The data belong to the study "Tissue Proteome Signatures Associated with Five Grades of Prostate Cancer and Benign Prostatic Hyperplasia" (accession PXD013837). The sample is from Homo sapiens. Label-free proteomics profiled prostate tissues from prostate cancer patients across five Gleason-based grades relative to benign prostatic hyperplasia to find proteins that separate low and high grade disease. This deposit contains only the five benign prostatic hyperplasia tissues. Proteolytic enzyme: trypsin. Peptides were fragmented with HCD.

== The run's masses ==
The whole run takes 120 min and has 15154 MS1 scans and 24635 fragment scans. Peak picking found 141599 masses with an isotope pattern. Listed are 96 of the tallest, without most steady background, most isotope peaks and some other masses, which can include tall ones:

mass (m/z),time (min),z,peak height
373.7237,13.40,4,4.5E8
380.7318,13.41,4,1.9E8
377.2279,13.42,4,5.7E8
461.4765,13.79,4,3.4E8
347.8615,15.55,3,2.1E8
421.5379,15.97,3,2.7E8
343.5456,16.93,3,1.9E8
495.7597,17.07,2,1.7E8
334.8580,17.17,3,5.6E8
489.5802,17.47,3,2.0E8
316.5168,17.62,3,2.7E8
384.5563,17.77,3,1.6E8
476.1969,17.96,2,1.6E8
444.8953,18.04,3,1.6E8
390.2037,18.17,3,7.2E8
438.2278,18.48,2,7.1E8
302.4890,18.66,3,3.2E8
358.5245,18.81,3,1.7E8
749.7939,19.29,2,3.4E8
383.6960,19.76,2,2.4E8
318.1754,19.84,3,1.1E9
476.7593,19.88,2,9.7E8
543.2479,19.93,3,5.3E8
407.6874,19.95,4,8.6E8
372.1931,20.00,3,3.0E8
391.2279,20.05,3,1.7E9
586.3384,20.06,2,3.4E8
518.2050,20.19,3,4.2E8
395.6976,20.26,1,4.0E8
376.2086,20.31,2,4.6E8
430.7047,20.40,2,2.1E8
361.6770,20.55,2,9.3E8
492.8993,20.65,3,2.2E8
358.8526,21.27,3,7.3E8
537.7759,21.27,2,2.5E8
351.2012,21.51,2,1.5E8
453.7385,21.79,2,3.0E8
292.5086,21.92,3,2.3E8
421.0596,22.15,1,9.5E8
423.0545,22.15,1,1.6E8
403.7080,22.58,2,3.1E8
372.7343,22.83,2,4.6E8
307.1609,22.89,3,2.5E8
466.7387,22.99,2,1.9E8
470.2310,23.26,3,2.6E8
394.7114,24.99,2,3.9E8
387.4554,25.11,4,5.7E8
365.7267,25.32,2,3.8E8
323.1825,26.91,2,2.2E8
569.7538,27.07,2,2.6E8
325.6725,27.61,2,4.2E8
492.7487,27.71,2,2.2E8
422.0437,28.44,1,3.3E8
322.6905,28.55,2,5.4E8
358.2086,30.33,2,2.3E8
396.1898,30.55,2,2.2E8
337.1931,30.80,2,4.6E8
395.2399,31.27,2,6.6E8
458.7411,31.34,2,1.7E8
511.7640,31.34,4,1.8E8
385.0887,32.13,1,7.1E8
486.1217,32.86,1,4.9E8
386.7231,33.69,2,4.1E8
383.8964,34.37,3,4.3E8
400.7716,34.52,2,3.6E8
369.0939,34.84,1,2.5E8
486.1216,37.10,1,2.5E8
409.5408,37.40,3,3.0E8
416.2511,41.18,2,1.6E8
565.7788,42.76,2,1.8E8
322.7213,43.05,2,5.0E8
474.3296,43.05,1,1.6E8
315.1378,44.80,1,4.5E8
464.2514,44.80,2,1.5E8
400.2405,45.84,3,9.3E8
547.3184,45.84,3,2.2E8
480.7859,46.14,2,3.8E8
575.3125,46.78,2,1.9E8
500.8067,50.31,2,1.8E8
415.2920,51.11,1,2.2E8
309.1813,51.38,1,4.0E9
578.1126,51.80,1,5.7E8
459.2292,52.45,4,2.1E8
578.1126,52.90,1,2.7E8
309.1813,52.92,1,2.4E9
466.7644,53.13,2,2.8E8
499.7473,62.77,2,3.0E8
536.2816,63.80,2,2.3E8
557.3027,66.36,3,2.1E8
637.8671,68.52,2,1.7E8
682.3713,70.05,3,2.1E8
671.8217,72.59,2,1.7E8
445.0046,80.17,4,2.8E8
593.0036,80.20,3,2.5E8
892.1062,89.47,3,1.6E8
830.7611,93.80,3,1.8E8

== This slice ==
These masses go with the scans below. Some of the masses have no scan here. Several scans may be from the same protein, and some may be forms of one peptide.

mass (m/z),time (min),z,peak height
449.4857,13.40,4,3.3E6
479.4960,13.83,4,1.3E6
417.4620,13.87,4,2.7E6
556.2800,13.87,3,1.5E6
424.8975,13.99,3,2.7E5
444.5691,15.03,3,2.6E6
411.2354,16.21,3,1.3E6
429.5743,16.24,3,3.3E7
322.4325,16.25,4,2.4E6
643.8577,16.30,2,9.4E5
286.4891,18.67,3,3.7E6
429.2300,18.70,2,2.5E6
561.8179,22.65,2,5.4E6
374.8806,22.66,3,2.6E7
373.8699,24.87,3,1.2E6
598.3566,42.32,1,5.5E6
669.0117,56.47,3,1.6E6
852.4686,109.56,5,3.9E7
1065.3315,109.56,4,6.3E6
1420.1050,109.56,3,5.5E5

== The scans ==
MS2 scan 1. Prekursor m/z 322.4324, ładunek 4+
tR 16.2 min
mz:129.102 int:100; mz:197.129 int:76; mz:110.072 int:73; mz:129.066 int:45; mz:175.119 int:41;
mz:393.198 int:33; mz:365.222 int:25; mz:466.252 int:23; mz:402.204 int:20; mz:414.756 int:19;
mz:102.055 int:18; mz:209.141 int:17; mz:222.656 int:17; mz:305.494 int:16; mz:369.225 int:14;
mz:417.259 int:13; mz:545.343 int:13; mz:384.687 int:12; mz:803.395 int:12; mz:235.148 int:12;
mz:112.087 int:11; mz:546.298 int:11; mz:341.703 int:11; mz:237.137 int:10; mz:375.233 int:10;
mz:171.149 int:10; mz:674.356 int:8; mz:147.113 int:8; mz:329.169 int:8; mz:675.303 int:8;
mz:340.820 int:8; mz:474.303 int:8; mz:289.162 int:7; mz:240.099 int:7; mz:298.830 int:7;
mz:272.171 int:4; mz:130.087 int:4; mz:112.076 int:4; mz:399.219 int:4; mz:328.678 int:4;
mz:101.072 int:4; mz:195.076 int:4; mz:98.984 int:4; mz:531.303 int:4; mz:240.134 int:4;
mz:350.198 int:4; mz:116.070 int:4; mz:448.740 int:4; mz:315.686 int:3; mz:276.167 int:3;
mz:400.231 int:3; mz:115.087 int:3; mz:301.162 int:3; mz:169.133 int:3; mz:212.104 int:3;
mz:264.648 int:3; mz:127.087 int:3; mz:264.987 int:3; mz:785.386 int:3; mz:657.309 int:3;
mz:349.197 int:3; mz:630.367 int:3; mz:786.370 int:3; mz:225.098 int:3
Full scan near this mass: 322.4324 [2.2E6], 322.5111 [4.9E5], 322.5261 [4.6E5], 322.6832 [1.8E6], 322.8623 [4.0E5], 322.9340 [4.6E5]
Shortlist: {"EILKEQENRK": "99%"}
Peak identities:
| m/z | ion |
|---|---|
| 129.10 | y1-H2O |
| 393.20 | y6-H2O++ |
| 466.25 | y7++ |
| 402.20 | y6++ |
| 102.06 | a1 |
| 417.26 | y3 |
| 803.40 | y6 |
| 112.09 | imm R-NH3 |
| 546.30 | y4 |
| 674.36 | y5 |
| 147.11 | y1 |
| 329.17 | y5-NH3++ |
| 130.09 | y1-NH3 |
| 328.68 | y5-H2O++ |
| 101.07 | imm Q |
| 400.23 | y3-NH3 |
| 264.65 | y4-H2O++ |
| 785.39 | y6-H2O |
| 786.37 | y6-NH3 |

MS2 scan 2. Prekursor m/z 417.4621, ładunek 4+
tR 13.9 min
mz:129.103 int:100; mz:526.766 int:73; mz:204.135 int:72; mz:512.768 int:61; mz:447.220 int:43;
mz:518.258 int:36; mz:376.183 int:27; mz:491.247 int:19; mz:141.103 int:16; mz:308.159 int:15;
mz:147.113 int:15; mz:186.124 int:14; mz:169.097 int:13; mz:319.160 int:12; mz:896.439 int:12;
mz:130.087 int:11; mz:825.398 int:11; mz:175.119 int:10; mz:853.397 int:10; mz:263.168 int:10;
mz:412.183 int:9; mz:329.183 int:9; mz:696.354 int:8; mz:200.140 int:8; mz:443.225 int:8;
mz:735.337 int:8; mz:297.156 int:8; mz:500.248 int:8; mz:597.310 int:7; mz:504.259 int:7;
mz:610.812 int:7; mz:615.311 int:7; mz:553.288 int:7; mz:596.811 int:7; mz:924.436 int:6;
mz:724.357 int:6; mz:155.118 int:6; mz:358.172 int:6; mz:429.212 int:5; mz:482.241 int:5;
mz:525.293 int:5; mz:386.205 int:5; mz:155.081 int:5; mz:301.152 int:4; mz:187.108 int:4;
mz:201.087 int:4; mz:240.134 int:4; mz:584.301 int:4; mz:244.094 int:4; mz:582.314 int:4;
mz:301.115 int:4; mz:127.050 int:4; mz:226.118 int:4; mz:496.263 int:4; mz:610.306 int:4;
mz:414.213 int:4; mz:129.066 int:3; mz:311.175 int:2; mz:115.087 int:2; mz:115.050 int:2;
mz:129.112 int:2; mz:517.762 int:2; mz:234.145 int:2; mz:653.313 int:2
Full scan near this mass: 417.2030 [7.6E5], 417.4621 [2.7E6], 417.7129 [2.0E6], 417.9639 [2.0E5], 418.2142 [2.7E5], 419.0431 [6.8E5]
Shortlist: {"KAEGGGGGGRPGAPAAGDGK": "99%"}
Peak identities:
| m/z | ion |
|---|---|
| 129.10 | y1-H2O |
| 526.77 | b13++ |
| 204.14 | y2 |
| 447.22 | y5 |
| 518.26 | y6 |
| 376.18 | y4 |
| 491.25 | b12++ |
| 141.10 | AP-CO internal |
| 308.16 | y7++ |
| 147.11 | y1 |
| 186.12 | y2-H2O |
| 169.10 | AP internal |
| 319.16 | y3 |
| 130.09 | y1-NH3 |
| 412.18 | PAAGD internal |
| 329.18 | b3 |
| 200.14 | b2 |
| 443.23 | b5 |
| 297.16 | GAPA internal |
| 500.25 | b6 |
| 610.81 | b15++ |
| 615.31 | y7 |
| 358.17 | y4-H2O |
| 429.21 | y5-H2O |
| 482.24 | b6-H2O |
| 386.21 | b4 |
| 155.08 | PG internal |
| 301.15 | y3-H2O |
| 187.11 | y2-NH3 |
| 201.09 | AE internal |
| 240.13 | APA internal |
| 584.30 | y14++ |
| 244.09 | EGG internal |
| 301.12 | EGGG internal |
| 226.12 | PGA internal |
| 414.21 | b10++ |
| 129.07 | GA internal |
| 311.18 | b3-H2O |
| 115.05 | GG internal |
| 517.76 | b13-H2O++ |

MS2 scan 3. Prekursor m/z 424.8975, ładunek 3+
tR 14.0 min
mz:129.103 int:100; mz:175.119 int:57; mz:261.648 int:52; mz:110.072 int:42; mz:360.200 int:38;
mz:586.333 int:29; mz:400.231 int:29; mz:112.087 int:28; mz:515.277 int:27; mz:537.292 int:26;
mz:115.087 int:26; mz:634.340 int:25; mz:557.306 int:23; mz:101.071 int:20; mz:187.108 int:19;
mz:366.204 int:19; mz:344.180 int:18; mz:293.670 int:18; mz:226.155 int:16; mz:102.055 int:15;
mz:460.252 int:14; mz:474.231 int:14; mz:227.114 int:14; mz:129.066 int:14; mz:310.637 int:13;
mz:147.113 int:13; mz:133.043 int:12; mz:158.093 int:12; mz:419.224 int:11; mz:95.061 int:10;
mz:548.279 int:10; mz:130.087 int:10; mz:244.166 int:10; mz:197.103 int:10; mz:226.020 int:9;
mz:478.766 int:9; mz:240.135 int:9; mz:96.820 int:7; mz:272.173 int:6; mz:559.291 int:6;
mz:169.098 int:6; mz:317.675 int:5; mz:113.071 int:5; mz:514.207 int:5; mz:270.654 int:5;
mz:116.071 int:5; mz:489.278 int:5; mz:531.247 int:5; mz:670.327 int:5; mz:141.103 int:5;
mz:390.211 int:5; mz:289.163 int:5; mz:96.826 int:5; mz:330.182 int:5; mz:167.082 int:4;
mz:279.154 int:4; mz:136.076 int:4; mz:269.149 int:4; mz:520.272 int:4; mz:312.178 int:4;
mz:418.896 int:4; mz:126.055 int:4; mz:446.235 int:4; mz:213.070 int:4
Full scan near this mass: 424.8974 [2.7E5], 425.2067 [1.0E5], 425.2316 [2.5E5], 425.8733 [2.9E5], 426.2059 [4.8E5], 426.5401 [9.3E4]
Shortlist: {"SRTEGRPTVNR": "99%"}
Peak identities:
| m/z | ion |
|---|---|
| 175.12 | y1 |
| 586.33 | y5 |
| 400.23 | y7++ |
| 112.09 | imm R-NH3 |
| 515.28 | y9++ |
| 344.18 | b6++ |
| 293.67 | y5++ |
| 102.06 | imm E |
| 474.23 | b4 |
| 227.11 | b2-NH3 |
| 158.09 | y1-NH3 |
| 419.22 | precursor-NH3+++ |
| 489.28 | y4 |
| 531.25 | b5 |
| 670.33 | b6-NH3 |
| 289.16 | y2 |
| 418.90 | precursor-H2O+++ |
| 446.24 | a4 |

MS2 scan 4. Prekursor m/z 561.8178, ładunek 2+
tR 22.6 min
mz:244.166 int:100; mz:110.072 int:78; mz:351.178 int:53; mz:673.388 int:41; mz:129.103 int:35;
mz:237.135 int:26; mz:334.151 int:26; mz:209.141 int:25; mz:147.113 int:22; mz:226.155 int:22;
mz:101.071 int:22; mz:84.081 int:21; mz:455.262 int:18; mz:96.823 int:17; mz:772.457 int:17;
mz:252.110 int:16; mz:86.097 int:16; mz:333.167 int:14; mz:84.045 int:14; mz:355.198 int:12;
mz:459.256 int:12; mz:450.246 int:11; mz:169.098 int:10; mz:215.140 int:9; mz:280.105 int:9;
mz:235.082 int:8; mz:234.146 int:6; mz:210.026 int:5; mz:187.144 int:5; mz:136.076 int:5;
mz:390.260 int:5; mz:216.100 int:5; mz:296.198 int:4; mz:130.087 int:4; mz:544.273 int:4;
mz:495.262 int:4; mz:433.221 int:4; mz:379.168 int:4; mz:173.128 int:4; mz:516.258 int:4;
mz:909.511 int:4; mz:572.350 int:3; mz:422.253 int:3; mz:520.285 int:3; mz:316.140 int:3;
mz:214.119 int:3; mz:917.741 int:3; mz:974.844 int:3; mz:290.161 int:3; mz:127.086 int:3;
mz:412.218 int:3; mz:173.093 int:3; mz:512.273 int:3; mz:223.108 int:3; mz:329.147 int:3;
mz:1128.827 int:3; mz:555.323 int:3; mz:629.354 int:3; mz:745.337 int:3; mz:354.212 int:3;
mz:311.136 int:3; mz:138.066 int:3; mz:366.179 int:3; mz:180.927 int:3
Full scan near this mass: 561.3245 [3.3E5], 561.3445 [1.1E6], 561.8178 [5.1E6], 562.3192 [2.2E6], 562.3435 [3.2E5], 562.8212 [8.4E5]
Shortlist: {"VNHVTLSQPK": "99%"}
Peak identities:
| m/z | ion |
|---|---|
| 244.17 | y2 |
| 110.07 | imm H |
| 351.18 | b3 |
| 673.39 | y6 |
| 129.10 | y1-H2O |
| 237.14 | HV internal |
| 334.15 | b3-NH3 |
| 209.14 | HV-CO internal |
| 147.11 | y1 |
| 226.16 | y2-H2O |
| 101.07 | imm Q |
| 84.08 | imm K-NH3 |
| 455.26 | y8++ |
| 772.46 | y7 |
| 252.11 | NH internal |
| 86.10 | imm L/I |
| 333.17 | b3-H2O |
| 84.05 | imm Q-NH3 |
| 355.20 | y3-NH3 |
| 459.26 | y4 |
| 450.25 | b4 |
| 215.14 | TL internal |
| 187.14 | TL-CO internal |
| 216.10 | SQ internal |
| 130.09 | y1-NH3 |
| 433.22 | b4-NH3 |
| 909.51 | y8 |
| 422.25 | a4 |
| 214.12 | b2 |
| 354.21 | y3-H2O |

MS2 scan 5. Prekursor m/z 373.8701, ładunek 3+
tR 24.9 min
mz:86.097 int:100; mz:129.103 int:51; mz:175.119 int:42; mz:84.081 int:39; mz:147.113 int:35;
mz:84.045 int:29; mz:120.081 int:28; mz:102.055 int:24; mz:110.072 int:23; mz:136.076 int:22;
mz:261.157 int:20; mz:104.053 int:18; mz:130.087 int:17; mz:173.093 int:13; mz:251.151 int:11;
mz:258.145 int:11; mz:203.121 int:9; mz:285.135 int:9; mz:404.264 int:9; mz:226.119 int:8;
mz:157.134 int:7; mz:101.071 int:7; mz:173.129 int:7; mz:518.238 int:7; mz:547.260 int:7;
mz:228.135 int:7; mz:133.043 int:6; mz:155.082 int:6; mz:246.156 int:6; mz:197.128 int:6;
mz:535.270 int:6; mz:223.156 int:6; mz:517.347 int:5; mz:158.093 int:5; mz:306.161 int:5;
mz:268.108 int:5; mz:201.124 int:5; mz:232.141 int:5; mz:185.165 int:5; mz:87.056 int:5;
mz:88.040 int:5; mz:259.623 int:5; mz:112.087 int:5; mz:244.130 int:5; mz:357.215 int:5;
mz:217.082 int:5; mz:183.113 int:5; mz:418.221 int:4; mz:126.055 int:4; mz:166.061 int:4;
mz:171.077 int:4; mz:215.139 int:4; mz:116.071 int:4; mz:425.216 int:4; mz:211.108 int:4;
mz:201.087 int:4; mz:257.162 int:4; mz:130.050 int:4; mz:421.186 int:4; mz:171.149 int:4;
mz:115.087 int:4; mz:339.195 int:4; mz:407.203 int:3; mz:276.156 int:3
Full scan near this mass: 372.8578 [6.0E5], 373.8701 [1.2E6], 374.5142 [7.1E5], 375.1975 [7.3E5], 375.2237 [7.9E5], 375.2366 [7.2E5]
Shortlist: {"QSLNC(cam)LTKR": "70%", "TAAINQMLEK via the M+1 peak": "15%"}
The evidence is split between these peptides.
Peak identities (top candidate):
| m/z | ion |
|---|---|
| 86.10 | imm L/I |
| 175.12 | y1 |
| 84.08 | imm K-NH3 |
| 84.05 | imm Q-NH3 |
| 404.26 | y3 |
| 101.07 | a1 |
| 133.04 | imm C(cam) |
| 517.35 | y4 |
| 158.09 | y1-NH3 |
| 87.06 | imm N |
| 112.09 | imm R-NH3 |
| 425.22 | b4-H2O |
| 339.20 | y5++ |

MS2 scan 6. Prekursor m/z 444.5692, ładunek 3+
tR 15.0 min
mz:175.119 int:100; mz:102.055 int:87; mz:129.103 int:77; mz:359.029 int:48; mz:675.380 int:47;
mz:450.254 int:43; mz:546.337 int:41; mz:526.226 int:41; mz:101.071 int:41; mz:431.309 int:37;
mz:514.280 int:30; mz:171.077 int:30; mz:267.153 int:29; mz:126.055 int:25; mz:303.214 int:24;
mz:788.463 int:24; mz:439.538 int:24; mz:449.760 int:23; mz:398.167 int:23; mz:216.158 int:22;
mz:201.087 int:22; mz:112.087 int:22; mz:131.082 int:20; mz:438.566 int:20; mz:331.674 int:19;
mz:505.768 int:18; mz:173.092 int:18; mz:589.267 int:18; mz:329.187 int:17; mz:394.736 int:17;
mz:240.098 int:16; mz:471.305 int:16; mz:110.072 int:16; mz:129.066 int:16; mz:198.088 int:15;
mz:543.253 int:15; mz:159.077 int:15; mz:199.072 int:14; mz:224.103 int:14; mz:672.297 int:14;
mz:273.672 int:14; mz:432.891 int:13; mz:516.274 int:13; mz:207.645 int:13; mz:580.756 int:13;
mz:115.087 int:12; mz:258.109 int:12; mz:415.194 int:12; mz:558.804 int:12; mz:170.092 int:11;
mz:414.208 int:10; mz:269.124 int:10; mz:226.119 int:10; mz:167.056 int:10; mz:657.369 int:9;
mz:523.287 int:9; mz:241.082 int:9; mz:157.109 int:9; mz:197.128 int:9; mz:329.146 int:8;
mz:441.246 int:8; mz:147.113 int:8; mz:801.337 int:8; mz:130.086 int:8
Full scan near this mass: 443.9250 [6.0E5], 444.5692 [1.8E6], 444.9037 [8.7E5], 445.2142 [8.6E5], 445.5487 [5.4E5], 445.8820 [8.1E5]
Shortlist: {"QSAEQLEDKKR": "99%"}
Peak identities:
| m/z | ion |
|---|---|
| 175.12 | y1 |
| 102.06 | imm E |
| 675.38 | y5 |
| 450.25 | y7-NH3++ |
| 546.34 | y4 |
| 526.23 | b5-H2O |
| 101.07 | a1 |
| 431.31 | y3 |
| 514.28 | y8-H2O++ |
| 303.21 | y2 |
| 788.46 | y6 |
| 449.76 | y7-H2O++ |
| 398.17 | b4-H2O |
| 216.16 | y3++ |
| 201.09 | AE internal |
| 112.09 | imm R-NH3 |
| 131.08 | SA-CO internal |
| 438.57 | precursor-H2O+++ |
| 173.09 | AE-CO internal |
| 329.19 | y5-H2O++ |
| 394.74 | y6++ |
| 240.10 | EQ-H2O internal |
| 198.09 | b2-H2O |
| 159.08 | SA internal |
| 199.07 | b2-NH3 |
| 273.67 | y4++ |
| 207.65 | y3-NH3++ |
| 258.11 | EQ internal |
| 558.80 | y9++ |
| 269.12 | b3-H2O |
| 657.37 | y5-H2O |
| 523.29 | y8++ |
| 157.11 | y1-H2O |
| 329.15 | AEQ internal |

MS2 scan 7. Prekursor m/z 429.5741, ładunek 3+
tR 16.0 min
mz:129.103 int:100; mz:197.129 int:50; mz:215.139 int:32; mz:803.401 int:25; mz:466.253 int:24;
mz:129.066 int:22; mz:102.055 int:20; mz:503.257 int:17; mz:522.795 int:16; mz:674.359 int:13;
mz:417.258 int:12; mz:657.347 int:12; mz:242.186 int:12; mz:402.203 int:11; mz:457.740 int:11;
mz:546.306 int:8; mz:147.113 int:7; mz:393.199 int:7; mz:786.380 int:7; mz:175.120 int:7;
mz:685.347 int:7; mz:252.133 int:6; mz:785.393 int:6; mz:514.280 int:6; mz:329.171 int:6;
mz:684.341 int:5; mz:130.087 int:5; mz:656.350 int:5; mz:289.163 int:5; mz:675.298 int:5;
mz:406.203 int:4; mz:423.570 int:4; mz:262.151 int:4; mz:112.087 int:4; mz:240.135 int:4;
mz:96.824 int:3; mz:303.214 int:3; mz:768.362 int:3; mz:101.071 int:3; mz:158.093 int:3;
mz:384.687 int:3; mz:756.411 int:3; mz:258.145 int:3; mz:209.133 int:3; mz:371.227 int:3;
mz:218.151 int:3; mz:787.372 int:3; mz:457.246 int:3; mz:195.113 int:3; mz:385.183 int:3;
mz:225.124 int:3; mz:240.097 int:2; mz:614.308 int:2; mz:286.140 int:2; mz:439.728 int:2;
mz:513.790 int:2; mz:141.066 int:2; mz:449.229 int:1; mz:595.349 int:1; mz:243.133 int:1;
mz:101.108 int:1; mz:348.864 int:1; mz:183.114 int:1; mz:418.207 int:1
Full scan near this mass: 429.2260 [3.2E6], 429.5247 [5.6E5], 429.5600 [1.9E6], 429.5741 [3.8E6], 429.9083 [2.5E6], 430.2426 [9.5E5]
The same neutral mass as scan 1, at another charge and at about the same time. The peaks in common include that scan's y1, y3, y4, y5, y6, y6++ and y7++.
Shortlist: {"EILKEQENRK": "99%"}
Peak identities:
| m/z | ion |
|---|---|
| 129.10 | y1-H2O |
| 215.14 | a2 |
| 803.40 | y6 |
| 466.25 | y7++ |
| 102.06 | a1 |
| 522.80 | y8++ |
| 674.36 | y5 |
| 417.26 | y3 |
| 242.19 | LK internal |
| 402.20 | y6++ |
| 457.74 | y7-NH3++ |
| 546.31 | y4 |
| 147.11 | y1 |
| 393.20 | y6-H2O++ |
| 786.38 | y6-NH3 |
| 785.39 | y6-H2O |
| 514.28 | y8-NH3++ |
| 329.17 | y5-NH3++ |
| 130.09 | y1-NH3 |
| 656.35 | y5-H2O |
| 423.57 | precursor-H2O+++ |
| 112.09 | imm R-NH3 |
| 240.14 | KE-H2O internal |
| 303.21 | y2 |
| 101.07 | imm Q |
| 258.15 | KE internal |
| 209.13 | y3++ |
| 371.23 | LKE internal |
| 457.25 | y7-H2O++ |
| 225.12 | b2-H2O |
| 513.79 | y8-H2O++ |
| 595.35 | b5-H2O |
| 243.13 | b2 |
| 101.11 | imm K |
| 348.86 | y8+++ |

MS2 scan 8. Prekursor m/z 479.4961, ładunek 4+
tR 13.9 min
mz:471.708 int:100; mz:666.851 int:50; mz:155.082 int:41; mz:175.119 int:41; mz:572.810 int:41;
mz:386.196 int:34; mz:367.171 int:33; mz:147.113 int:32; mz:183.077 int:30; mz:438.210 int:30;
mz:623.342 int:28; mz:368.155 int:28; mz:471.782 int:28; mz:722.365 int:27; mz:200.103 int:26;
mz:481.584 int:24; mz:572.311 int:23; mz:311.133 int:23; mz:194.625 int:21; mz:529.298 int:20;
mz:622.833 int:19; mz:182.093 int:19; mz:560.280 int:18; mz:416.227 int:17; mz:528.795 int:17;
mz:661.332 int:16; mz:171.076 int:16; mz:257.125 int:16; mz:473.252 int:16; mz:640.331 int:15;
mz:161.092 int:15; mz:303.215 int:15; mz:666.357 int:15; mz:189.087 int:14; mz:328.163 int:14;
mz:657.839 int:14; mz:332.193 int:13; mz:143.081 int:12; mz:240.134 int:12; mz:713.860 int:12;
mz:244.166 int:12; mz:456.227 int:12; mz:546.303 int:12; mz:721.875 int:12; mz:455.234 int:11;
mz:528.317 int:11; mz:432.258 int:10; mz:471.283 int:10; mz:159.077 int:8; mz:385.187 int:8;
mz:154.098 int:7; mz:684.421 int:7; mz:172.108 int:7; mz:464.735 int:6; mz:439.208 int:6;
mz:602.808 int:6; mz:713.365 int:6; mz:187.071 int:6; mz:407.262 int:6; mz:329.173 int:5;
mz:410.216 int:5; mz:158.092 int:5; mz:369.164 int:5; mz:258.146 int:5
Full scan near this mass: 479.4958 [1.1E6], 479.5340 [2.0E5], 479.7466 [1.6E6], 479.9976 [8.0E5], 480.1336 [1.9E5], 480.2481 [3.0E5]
Shortlist: {"QAQGAQSTSDEKRPVGQK": "99%"}
Peak identities:
| m/z | ion |
|---|---|
| 367.17 | b4-H2O |
| 147.11 | y1 |
| 183.08 | b2-NH3 |
| 438.21 | b5-H2O |
| 368.16 | b4-NH3 |
| 200.10 | b2 |
| 572.31 | y10++ |
| 311.13 | b3-NH3 |
| 529.30 | y9++ isotope |
| 622.83 | y11++ |
| 182.09 | b2-H2O |
| 528.80 | y9++ |
| 257.13 | AQG internal |
| 666.36 | y12++ |
| 328.16 | b3 |
| 657.84 | y12-NH3++ |
| 332.19 | y3 |
| 456.23 | b5 |
| 721.88 | y13-NH3++ |
| 528.32 | y5 |
| 471.28 | y8++ |
| 385.19 | b4 |
| 684.42 | y6 |
| 172.11 | a2 |
| 258.15 | y2-NH3 |

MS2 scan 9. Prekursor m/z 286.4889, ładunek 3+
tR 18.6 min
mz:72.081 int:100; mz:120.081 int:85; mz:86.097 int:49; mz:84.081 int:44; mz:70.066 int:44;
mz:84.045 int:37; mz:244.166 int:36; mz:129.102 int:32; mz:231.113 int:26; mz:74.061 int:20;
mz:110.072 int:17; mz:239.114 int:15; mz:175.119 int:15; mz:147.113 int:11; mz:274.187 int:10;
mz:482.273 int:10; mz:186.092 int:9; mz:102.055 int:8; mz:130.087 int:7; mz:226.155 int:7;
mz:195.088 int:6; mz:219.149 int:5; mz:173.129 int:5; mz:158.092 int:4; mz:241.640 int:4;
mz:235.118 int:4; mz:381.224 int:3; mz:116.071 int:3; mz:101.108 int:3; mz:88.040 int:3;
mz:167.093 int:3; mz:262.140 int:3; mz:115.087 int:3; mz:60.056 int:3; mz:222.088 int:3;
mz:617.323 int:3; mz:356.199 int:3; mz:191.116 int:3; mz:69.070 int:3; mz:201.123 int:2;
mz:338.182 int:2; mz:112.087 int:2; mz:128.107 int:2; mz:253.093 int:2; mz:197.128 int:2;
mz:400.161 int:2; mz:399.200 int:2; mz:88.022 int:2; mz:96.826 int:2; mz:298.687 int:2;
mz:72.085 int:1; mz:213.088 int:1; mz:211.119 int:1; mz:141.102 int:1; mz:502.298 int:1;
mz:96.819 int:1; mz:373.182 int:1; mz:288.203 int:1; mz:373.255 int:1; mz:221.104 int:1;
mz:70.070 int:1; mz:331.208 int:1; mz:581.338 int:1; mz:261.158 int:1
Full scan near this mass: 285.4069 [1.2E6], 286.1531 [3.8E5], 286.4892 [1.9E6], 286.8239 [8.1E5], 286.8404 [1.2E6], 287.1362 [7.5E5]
Shortlist: {"EFVTHPK": "95%"}
Peak identities:
| m/z | ion |
|---|---|
| 72.08 | imm V |
| 120.08 | imm F |
| 84.08 | imm K-NH3 |
| 70.07 | imm P |
| 84.05 | imm E-H2O |
| 244.17 | y2 |
| 129.10 | y1-H2O |
| 74.06 | y1++ |
| 110.07 | imm H |
| 239.11 | TH internal |
| 147.11 | y1 |
| 482.27 | y4 |
| 102.06 | a1 |
| 130.09 | y1-NH3 |
| 226.16 | y2-H2O |
| 173.13 | VT-CO internal |
| 241.64 | y4++ |
| 235.12 | HP internal |
| 381.22 | y3 |
| 101.11 | imm K |
| 356.20 | y6-NH3++ |
| 191.12 | y3++ |
| 201.12 | VT internal |
| 338.18 | VTH internal |
| 211.12 | TH-CO internal |
| 221.10 | TH-H2O internal |
| 581.34 | y5 |

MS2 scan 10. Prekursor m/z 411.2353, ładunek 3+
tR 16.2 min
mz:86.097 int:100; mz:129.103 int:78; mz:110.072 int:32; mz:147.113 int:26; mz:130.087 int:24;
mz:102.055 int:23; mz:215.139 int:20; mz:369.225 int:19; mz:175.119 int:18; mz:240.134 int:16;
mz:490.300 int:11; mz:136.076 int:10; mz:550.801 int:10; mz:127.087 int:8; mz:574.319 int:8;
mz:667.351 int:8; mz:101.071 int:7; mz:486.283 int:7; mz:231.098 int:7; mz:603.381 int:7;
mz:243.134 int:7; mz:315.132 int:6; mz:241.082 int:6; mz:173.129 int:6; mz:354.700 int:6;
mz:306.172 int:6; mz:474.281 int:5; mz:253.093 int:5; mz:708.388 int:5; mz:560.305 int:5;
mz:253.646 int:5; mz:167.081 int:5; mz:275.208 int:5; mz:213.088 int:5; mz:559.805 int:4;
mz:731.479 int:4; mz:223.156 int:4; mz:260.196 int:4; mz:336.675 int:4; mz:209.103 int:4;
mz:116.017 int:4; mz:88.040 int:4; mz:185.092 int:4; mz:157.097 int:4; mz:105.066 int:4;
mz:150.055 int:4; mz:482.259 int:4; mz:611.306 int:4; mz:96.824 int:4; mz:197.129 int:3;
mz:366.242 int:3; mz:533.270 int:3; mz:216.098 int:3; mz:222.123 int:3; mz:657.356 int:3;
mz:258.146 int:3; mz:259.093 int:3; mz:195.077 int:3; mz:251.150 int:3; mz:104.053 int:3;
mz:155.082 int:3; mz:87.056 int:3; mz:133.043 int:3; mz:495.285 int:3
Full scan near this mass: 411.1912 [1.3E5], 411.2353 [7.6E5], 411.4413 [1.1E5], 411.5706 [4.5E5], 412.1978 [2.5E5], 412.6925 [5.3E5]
Shortlist: {"LEEEKLSQKK": "99%"}
Peak identities:
| m/z | ion |
|---|---|
| 86.10 | imm L/I |
| 129.10 | y1-H2O |
| 147.11 | y1 |
| 130.09 | y1-NH3 |
| 102.06 | imm E |
| 215.14 | a2 |
| 490.30 | y4 |
| 550.80 | y9-H2O++ |
| 101.07 | imm Q |
| 486.28 | y8-H2O++ |
| 603.38 | y5 |
| 243.13 | b2 |
| 560.31 | y9++ isotope |
| 275.21 | y2 |
| 559.81 | y9++ |
| 731.48 | y6 |
| 611.31 | b5-H2O |
| 366.24 | y6++ |
| 495.29 | y8++ |

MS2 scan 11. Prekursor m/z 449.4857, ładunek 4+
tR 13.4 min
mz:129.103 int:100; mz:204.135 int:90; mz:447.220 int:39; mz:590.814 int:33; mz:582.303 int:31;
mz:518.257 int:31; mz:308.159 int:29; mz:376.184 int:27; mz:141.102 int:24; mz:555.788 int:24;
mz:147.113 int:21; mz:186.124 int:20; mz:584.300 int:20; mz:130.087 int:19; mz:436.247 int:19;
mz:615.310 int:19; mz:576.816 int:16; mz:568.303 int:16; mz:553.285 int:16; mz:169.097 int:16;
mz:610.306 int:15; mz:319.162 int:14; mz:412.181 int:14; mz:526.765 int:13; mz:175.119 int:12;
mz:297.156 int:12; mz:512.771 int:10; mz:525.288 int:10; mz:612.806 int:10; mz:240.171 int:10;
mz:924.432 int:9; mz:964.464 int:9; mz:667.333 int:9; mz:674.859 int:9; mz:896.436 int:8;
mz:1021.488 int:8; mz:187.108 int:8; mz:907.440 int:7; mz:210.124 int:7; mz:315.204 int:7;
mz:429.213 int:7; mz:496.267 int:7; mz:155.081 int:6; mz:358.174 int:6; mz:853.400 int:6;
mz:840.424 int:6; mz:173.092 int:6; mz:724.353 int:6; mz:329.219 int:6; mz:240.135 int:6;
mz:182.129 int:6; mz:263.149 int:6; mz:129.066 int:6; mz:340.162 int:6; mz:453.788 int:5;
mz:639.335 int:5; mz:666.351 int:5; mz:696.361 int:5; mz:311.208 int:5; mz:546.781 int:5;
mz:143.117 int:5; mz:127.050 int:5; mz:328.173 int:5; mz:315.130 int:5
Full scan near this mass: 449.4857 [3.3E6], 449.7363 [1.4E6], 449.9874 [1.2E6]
Against scan 2, this peptide measures about 128.09 Da heavier. The peaks in common include that scan's y2, y3, y4, y5, y6, y7, y7++ and y14++. Moved by the same mass, divided by the ion's charge: that scan's b13++ to 590.81 (b14++ here), b15++ to 674.86 (b16++ here).
Shortlist: {"KKAEGGGGGGRPGAPAAGDGK": "99%"}
Peak identities:
| m/z | ion |
|---|---|
| 129.10 | b2++ |
| 204.14 | y2 |
| 447.22 | y5 |
| 590.81 | b14++ |
| 582.30 | b14-NH3++ |
| 518.26 | y6 |
| 308.16 | y7++ |
| 376.18 | y4 |
| 141.10 | AP-CO internal |
| 555.79 | y13++ |
| 147.11 | y1 |
| 186.12 | y2-H2O |
| 584.30 | y14++ |
| 130.09 | y1-NH3 |
| 615.31 | y7 |
| 169.10 | AP internal |
| 319.16 | y3 |
| 412.18 | PAAGD internal |
| 297.16 | GAPA internal |
| 612.81 | y15++ |
| 240.17 | b2-NH3 |
| 674.86 | b16++ |
| 187.11 | y2-NH3 |
| 429.21 | y5-H2O |
| 155.08 | PG internal |
| 358.17 | y4-H2O |
| 840.42 | y10 |
| 240.14 | APA internal |
| 129.07 | GA internal |
| 639.34 | b15++ |
| 666.35 | b16-NH3++ |
| 311.21 | b3-NH3 |
| 546.78 | b13-NH3++ |
| 328.17 | GGGR internal |
| 315.13 | AEGG internal |

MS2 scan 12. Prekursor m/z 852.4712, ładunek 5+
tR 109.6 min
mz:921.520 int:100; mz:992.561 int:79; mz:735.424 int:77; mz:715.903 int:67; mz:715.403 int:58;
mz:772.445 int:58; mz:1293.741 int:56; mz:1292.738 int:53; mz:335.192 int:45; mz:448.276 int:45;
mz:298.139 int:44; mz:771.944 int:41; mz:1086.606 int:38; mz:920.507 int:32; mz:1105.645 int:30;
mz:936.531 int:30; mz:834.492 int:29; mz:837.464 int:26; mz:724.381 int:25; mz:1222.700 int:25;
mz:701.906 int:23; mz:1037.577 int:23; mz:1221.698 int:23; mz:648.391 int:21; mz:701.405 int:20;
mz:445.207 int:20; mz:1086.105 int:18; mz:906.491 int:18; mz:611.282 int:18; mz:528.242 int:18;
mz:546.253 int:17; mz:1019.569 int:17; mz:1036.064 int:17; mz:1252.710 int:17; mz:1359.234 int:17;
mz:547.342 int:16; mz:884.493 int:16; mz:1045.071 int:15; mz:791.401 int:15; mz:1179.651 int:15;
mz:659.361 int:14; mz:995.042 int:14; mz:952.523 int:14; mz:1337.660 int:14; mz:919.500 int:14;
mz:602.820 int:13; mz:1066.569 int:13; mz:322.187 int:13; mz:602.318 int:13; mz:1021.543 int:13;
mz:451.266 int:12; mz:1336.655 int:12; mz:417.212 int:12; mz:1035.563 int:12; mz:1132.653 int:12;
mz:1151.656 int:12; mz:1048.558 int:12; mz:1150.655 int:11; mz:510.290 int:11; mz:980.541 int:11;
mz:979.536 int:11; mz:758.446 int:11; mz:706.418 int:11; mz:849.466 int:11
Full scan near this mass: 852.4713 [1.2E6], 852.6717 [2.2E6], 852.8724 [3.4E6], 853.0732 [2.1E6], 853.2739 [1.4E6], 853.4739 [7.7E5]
Shortlist: {"LLSHC(cam)LLVTLAAHLPAEFTPAVHASLDKFLASVSTVLTSK": "99%"}
Peak identities:
| m/z | ion |
|---|---|
| 921.52 | y9 |
| 992.56 | y10 |
| 735.42 | y7 |
| 715.90 | b13++ isotope |
| 715.40 | b13++ |
| 772.45 | b14++ isotope |
| 1293.74 | b12 isotope |
| 1292.74 | b12 |
| 335.19 | y3 |
| 448.28 | y4 |
| 298.14 | PAE internal |
| 771.94 | b14++ |
| 1086.61 | y21++ isotope |
| 920.51 | b17++ |
| 1105.65 | y11 |
| 936.53 | b8 |
| 834.49 | y8 |
| 837.46 | b7 |
| 724.38 | b6 |
| 1222.70 | b11 isotope |
| 1037.58 | b9 |
| 1221.70 | b11 |
| 648.39 | y6 |
| 445.21 | PAEF internal |
| 1086.11 | y21++ |
| 546.25 | PAEFT internal |
| 1019.57 | b9-H2O |
| 1036.06 | b19-H2O++ isotope |
| 1252.71 | y12 |
| 547.34 | y5 |
| 952.52 | y18++ |
| 322.19 | AHL internal |
| 451.27 | b4 |
| 417.21 | FTPA internal |
| 1035.56 | b19-H2O++ |
| 1132.65 | b10-H2O |
| 1151.66 | b10 isotope |
| 1150.66 | b10 |
| 510.29 | b9-H2O++ |

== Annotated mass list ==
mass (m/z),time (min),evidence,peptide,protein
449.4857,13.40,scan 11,KKAEGGGGGGRPGAPAAGDGK,HNRNPU
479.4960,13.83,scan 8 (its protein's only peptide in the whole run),QAQGAQSTSDEKRPVGQK,PIP5K1C (rests on one peptide)
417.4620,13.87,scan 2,KAEGGGGGGRPGAPAAGDGK,HNRNPU
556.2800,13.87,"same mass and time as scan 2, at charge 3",KAEGGGGGGRPGAPAAGDGK,HNRNPU
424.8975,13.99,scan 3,SRTEGRPTVNR,AMOTL1
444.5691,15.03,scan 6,QSAEQLEDKKR,PGM3
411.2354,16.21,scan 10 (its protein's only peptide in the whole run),LEEEKLSQKK,COPB1 (rests on one peptide)
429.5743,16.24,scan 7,EILKEQENRK,PARK7
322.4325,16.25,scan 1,EILKEQENRK,PARK7
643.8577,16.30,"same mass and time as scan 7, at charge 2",EILKEQENRK,PARK7
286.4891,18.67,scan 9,EFVTHPK,LAP3
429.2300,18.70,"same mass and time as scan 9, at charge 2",EFVTHPK,LAP3
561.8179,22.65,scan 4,VNHVTLSQPK,B2M
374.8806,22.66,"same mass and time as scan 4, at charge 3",VNHVTLSQPK,B2M
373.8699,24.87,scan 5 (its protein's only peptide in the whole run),QSLNC(cam)LTKR (uncertain),"LANCL1, if the peptide is right (rests on one peptide)"
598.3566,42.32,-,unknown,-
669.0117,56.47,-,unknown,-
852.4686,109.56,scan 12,LLSHC(cam)LLVTLAAHLPAEFTPAVHASLDKFLASVSTVLTSK,HBA1 (or a close relative)
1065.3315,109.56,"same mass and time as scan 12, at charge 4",LLSHC(cam)LLVTLAAHLPAEFTPAVHASLDKFLASVSTVLTSK,HBA1 (or a close relative)
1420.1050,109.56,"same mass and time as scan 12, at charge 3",LLSHC(cam)LLVTLAAHLPAEFTPAVHASLDKFLASVSTVLTSK,HBA1 (or a close relative)

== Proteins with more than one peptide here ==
- Scans 2 and 11: 2 peptides of Heterogeneous nuclear ribonucleoprotein U (HNRNPU, Q00839). These scans cover residues 214-234 of its 825 residues.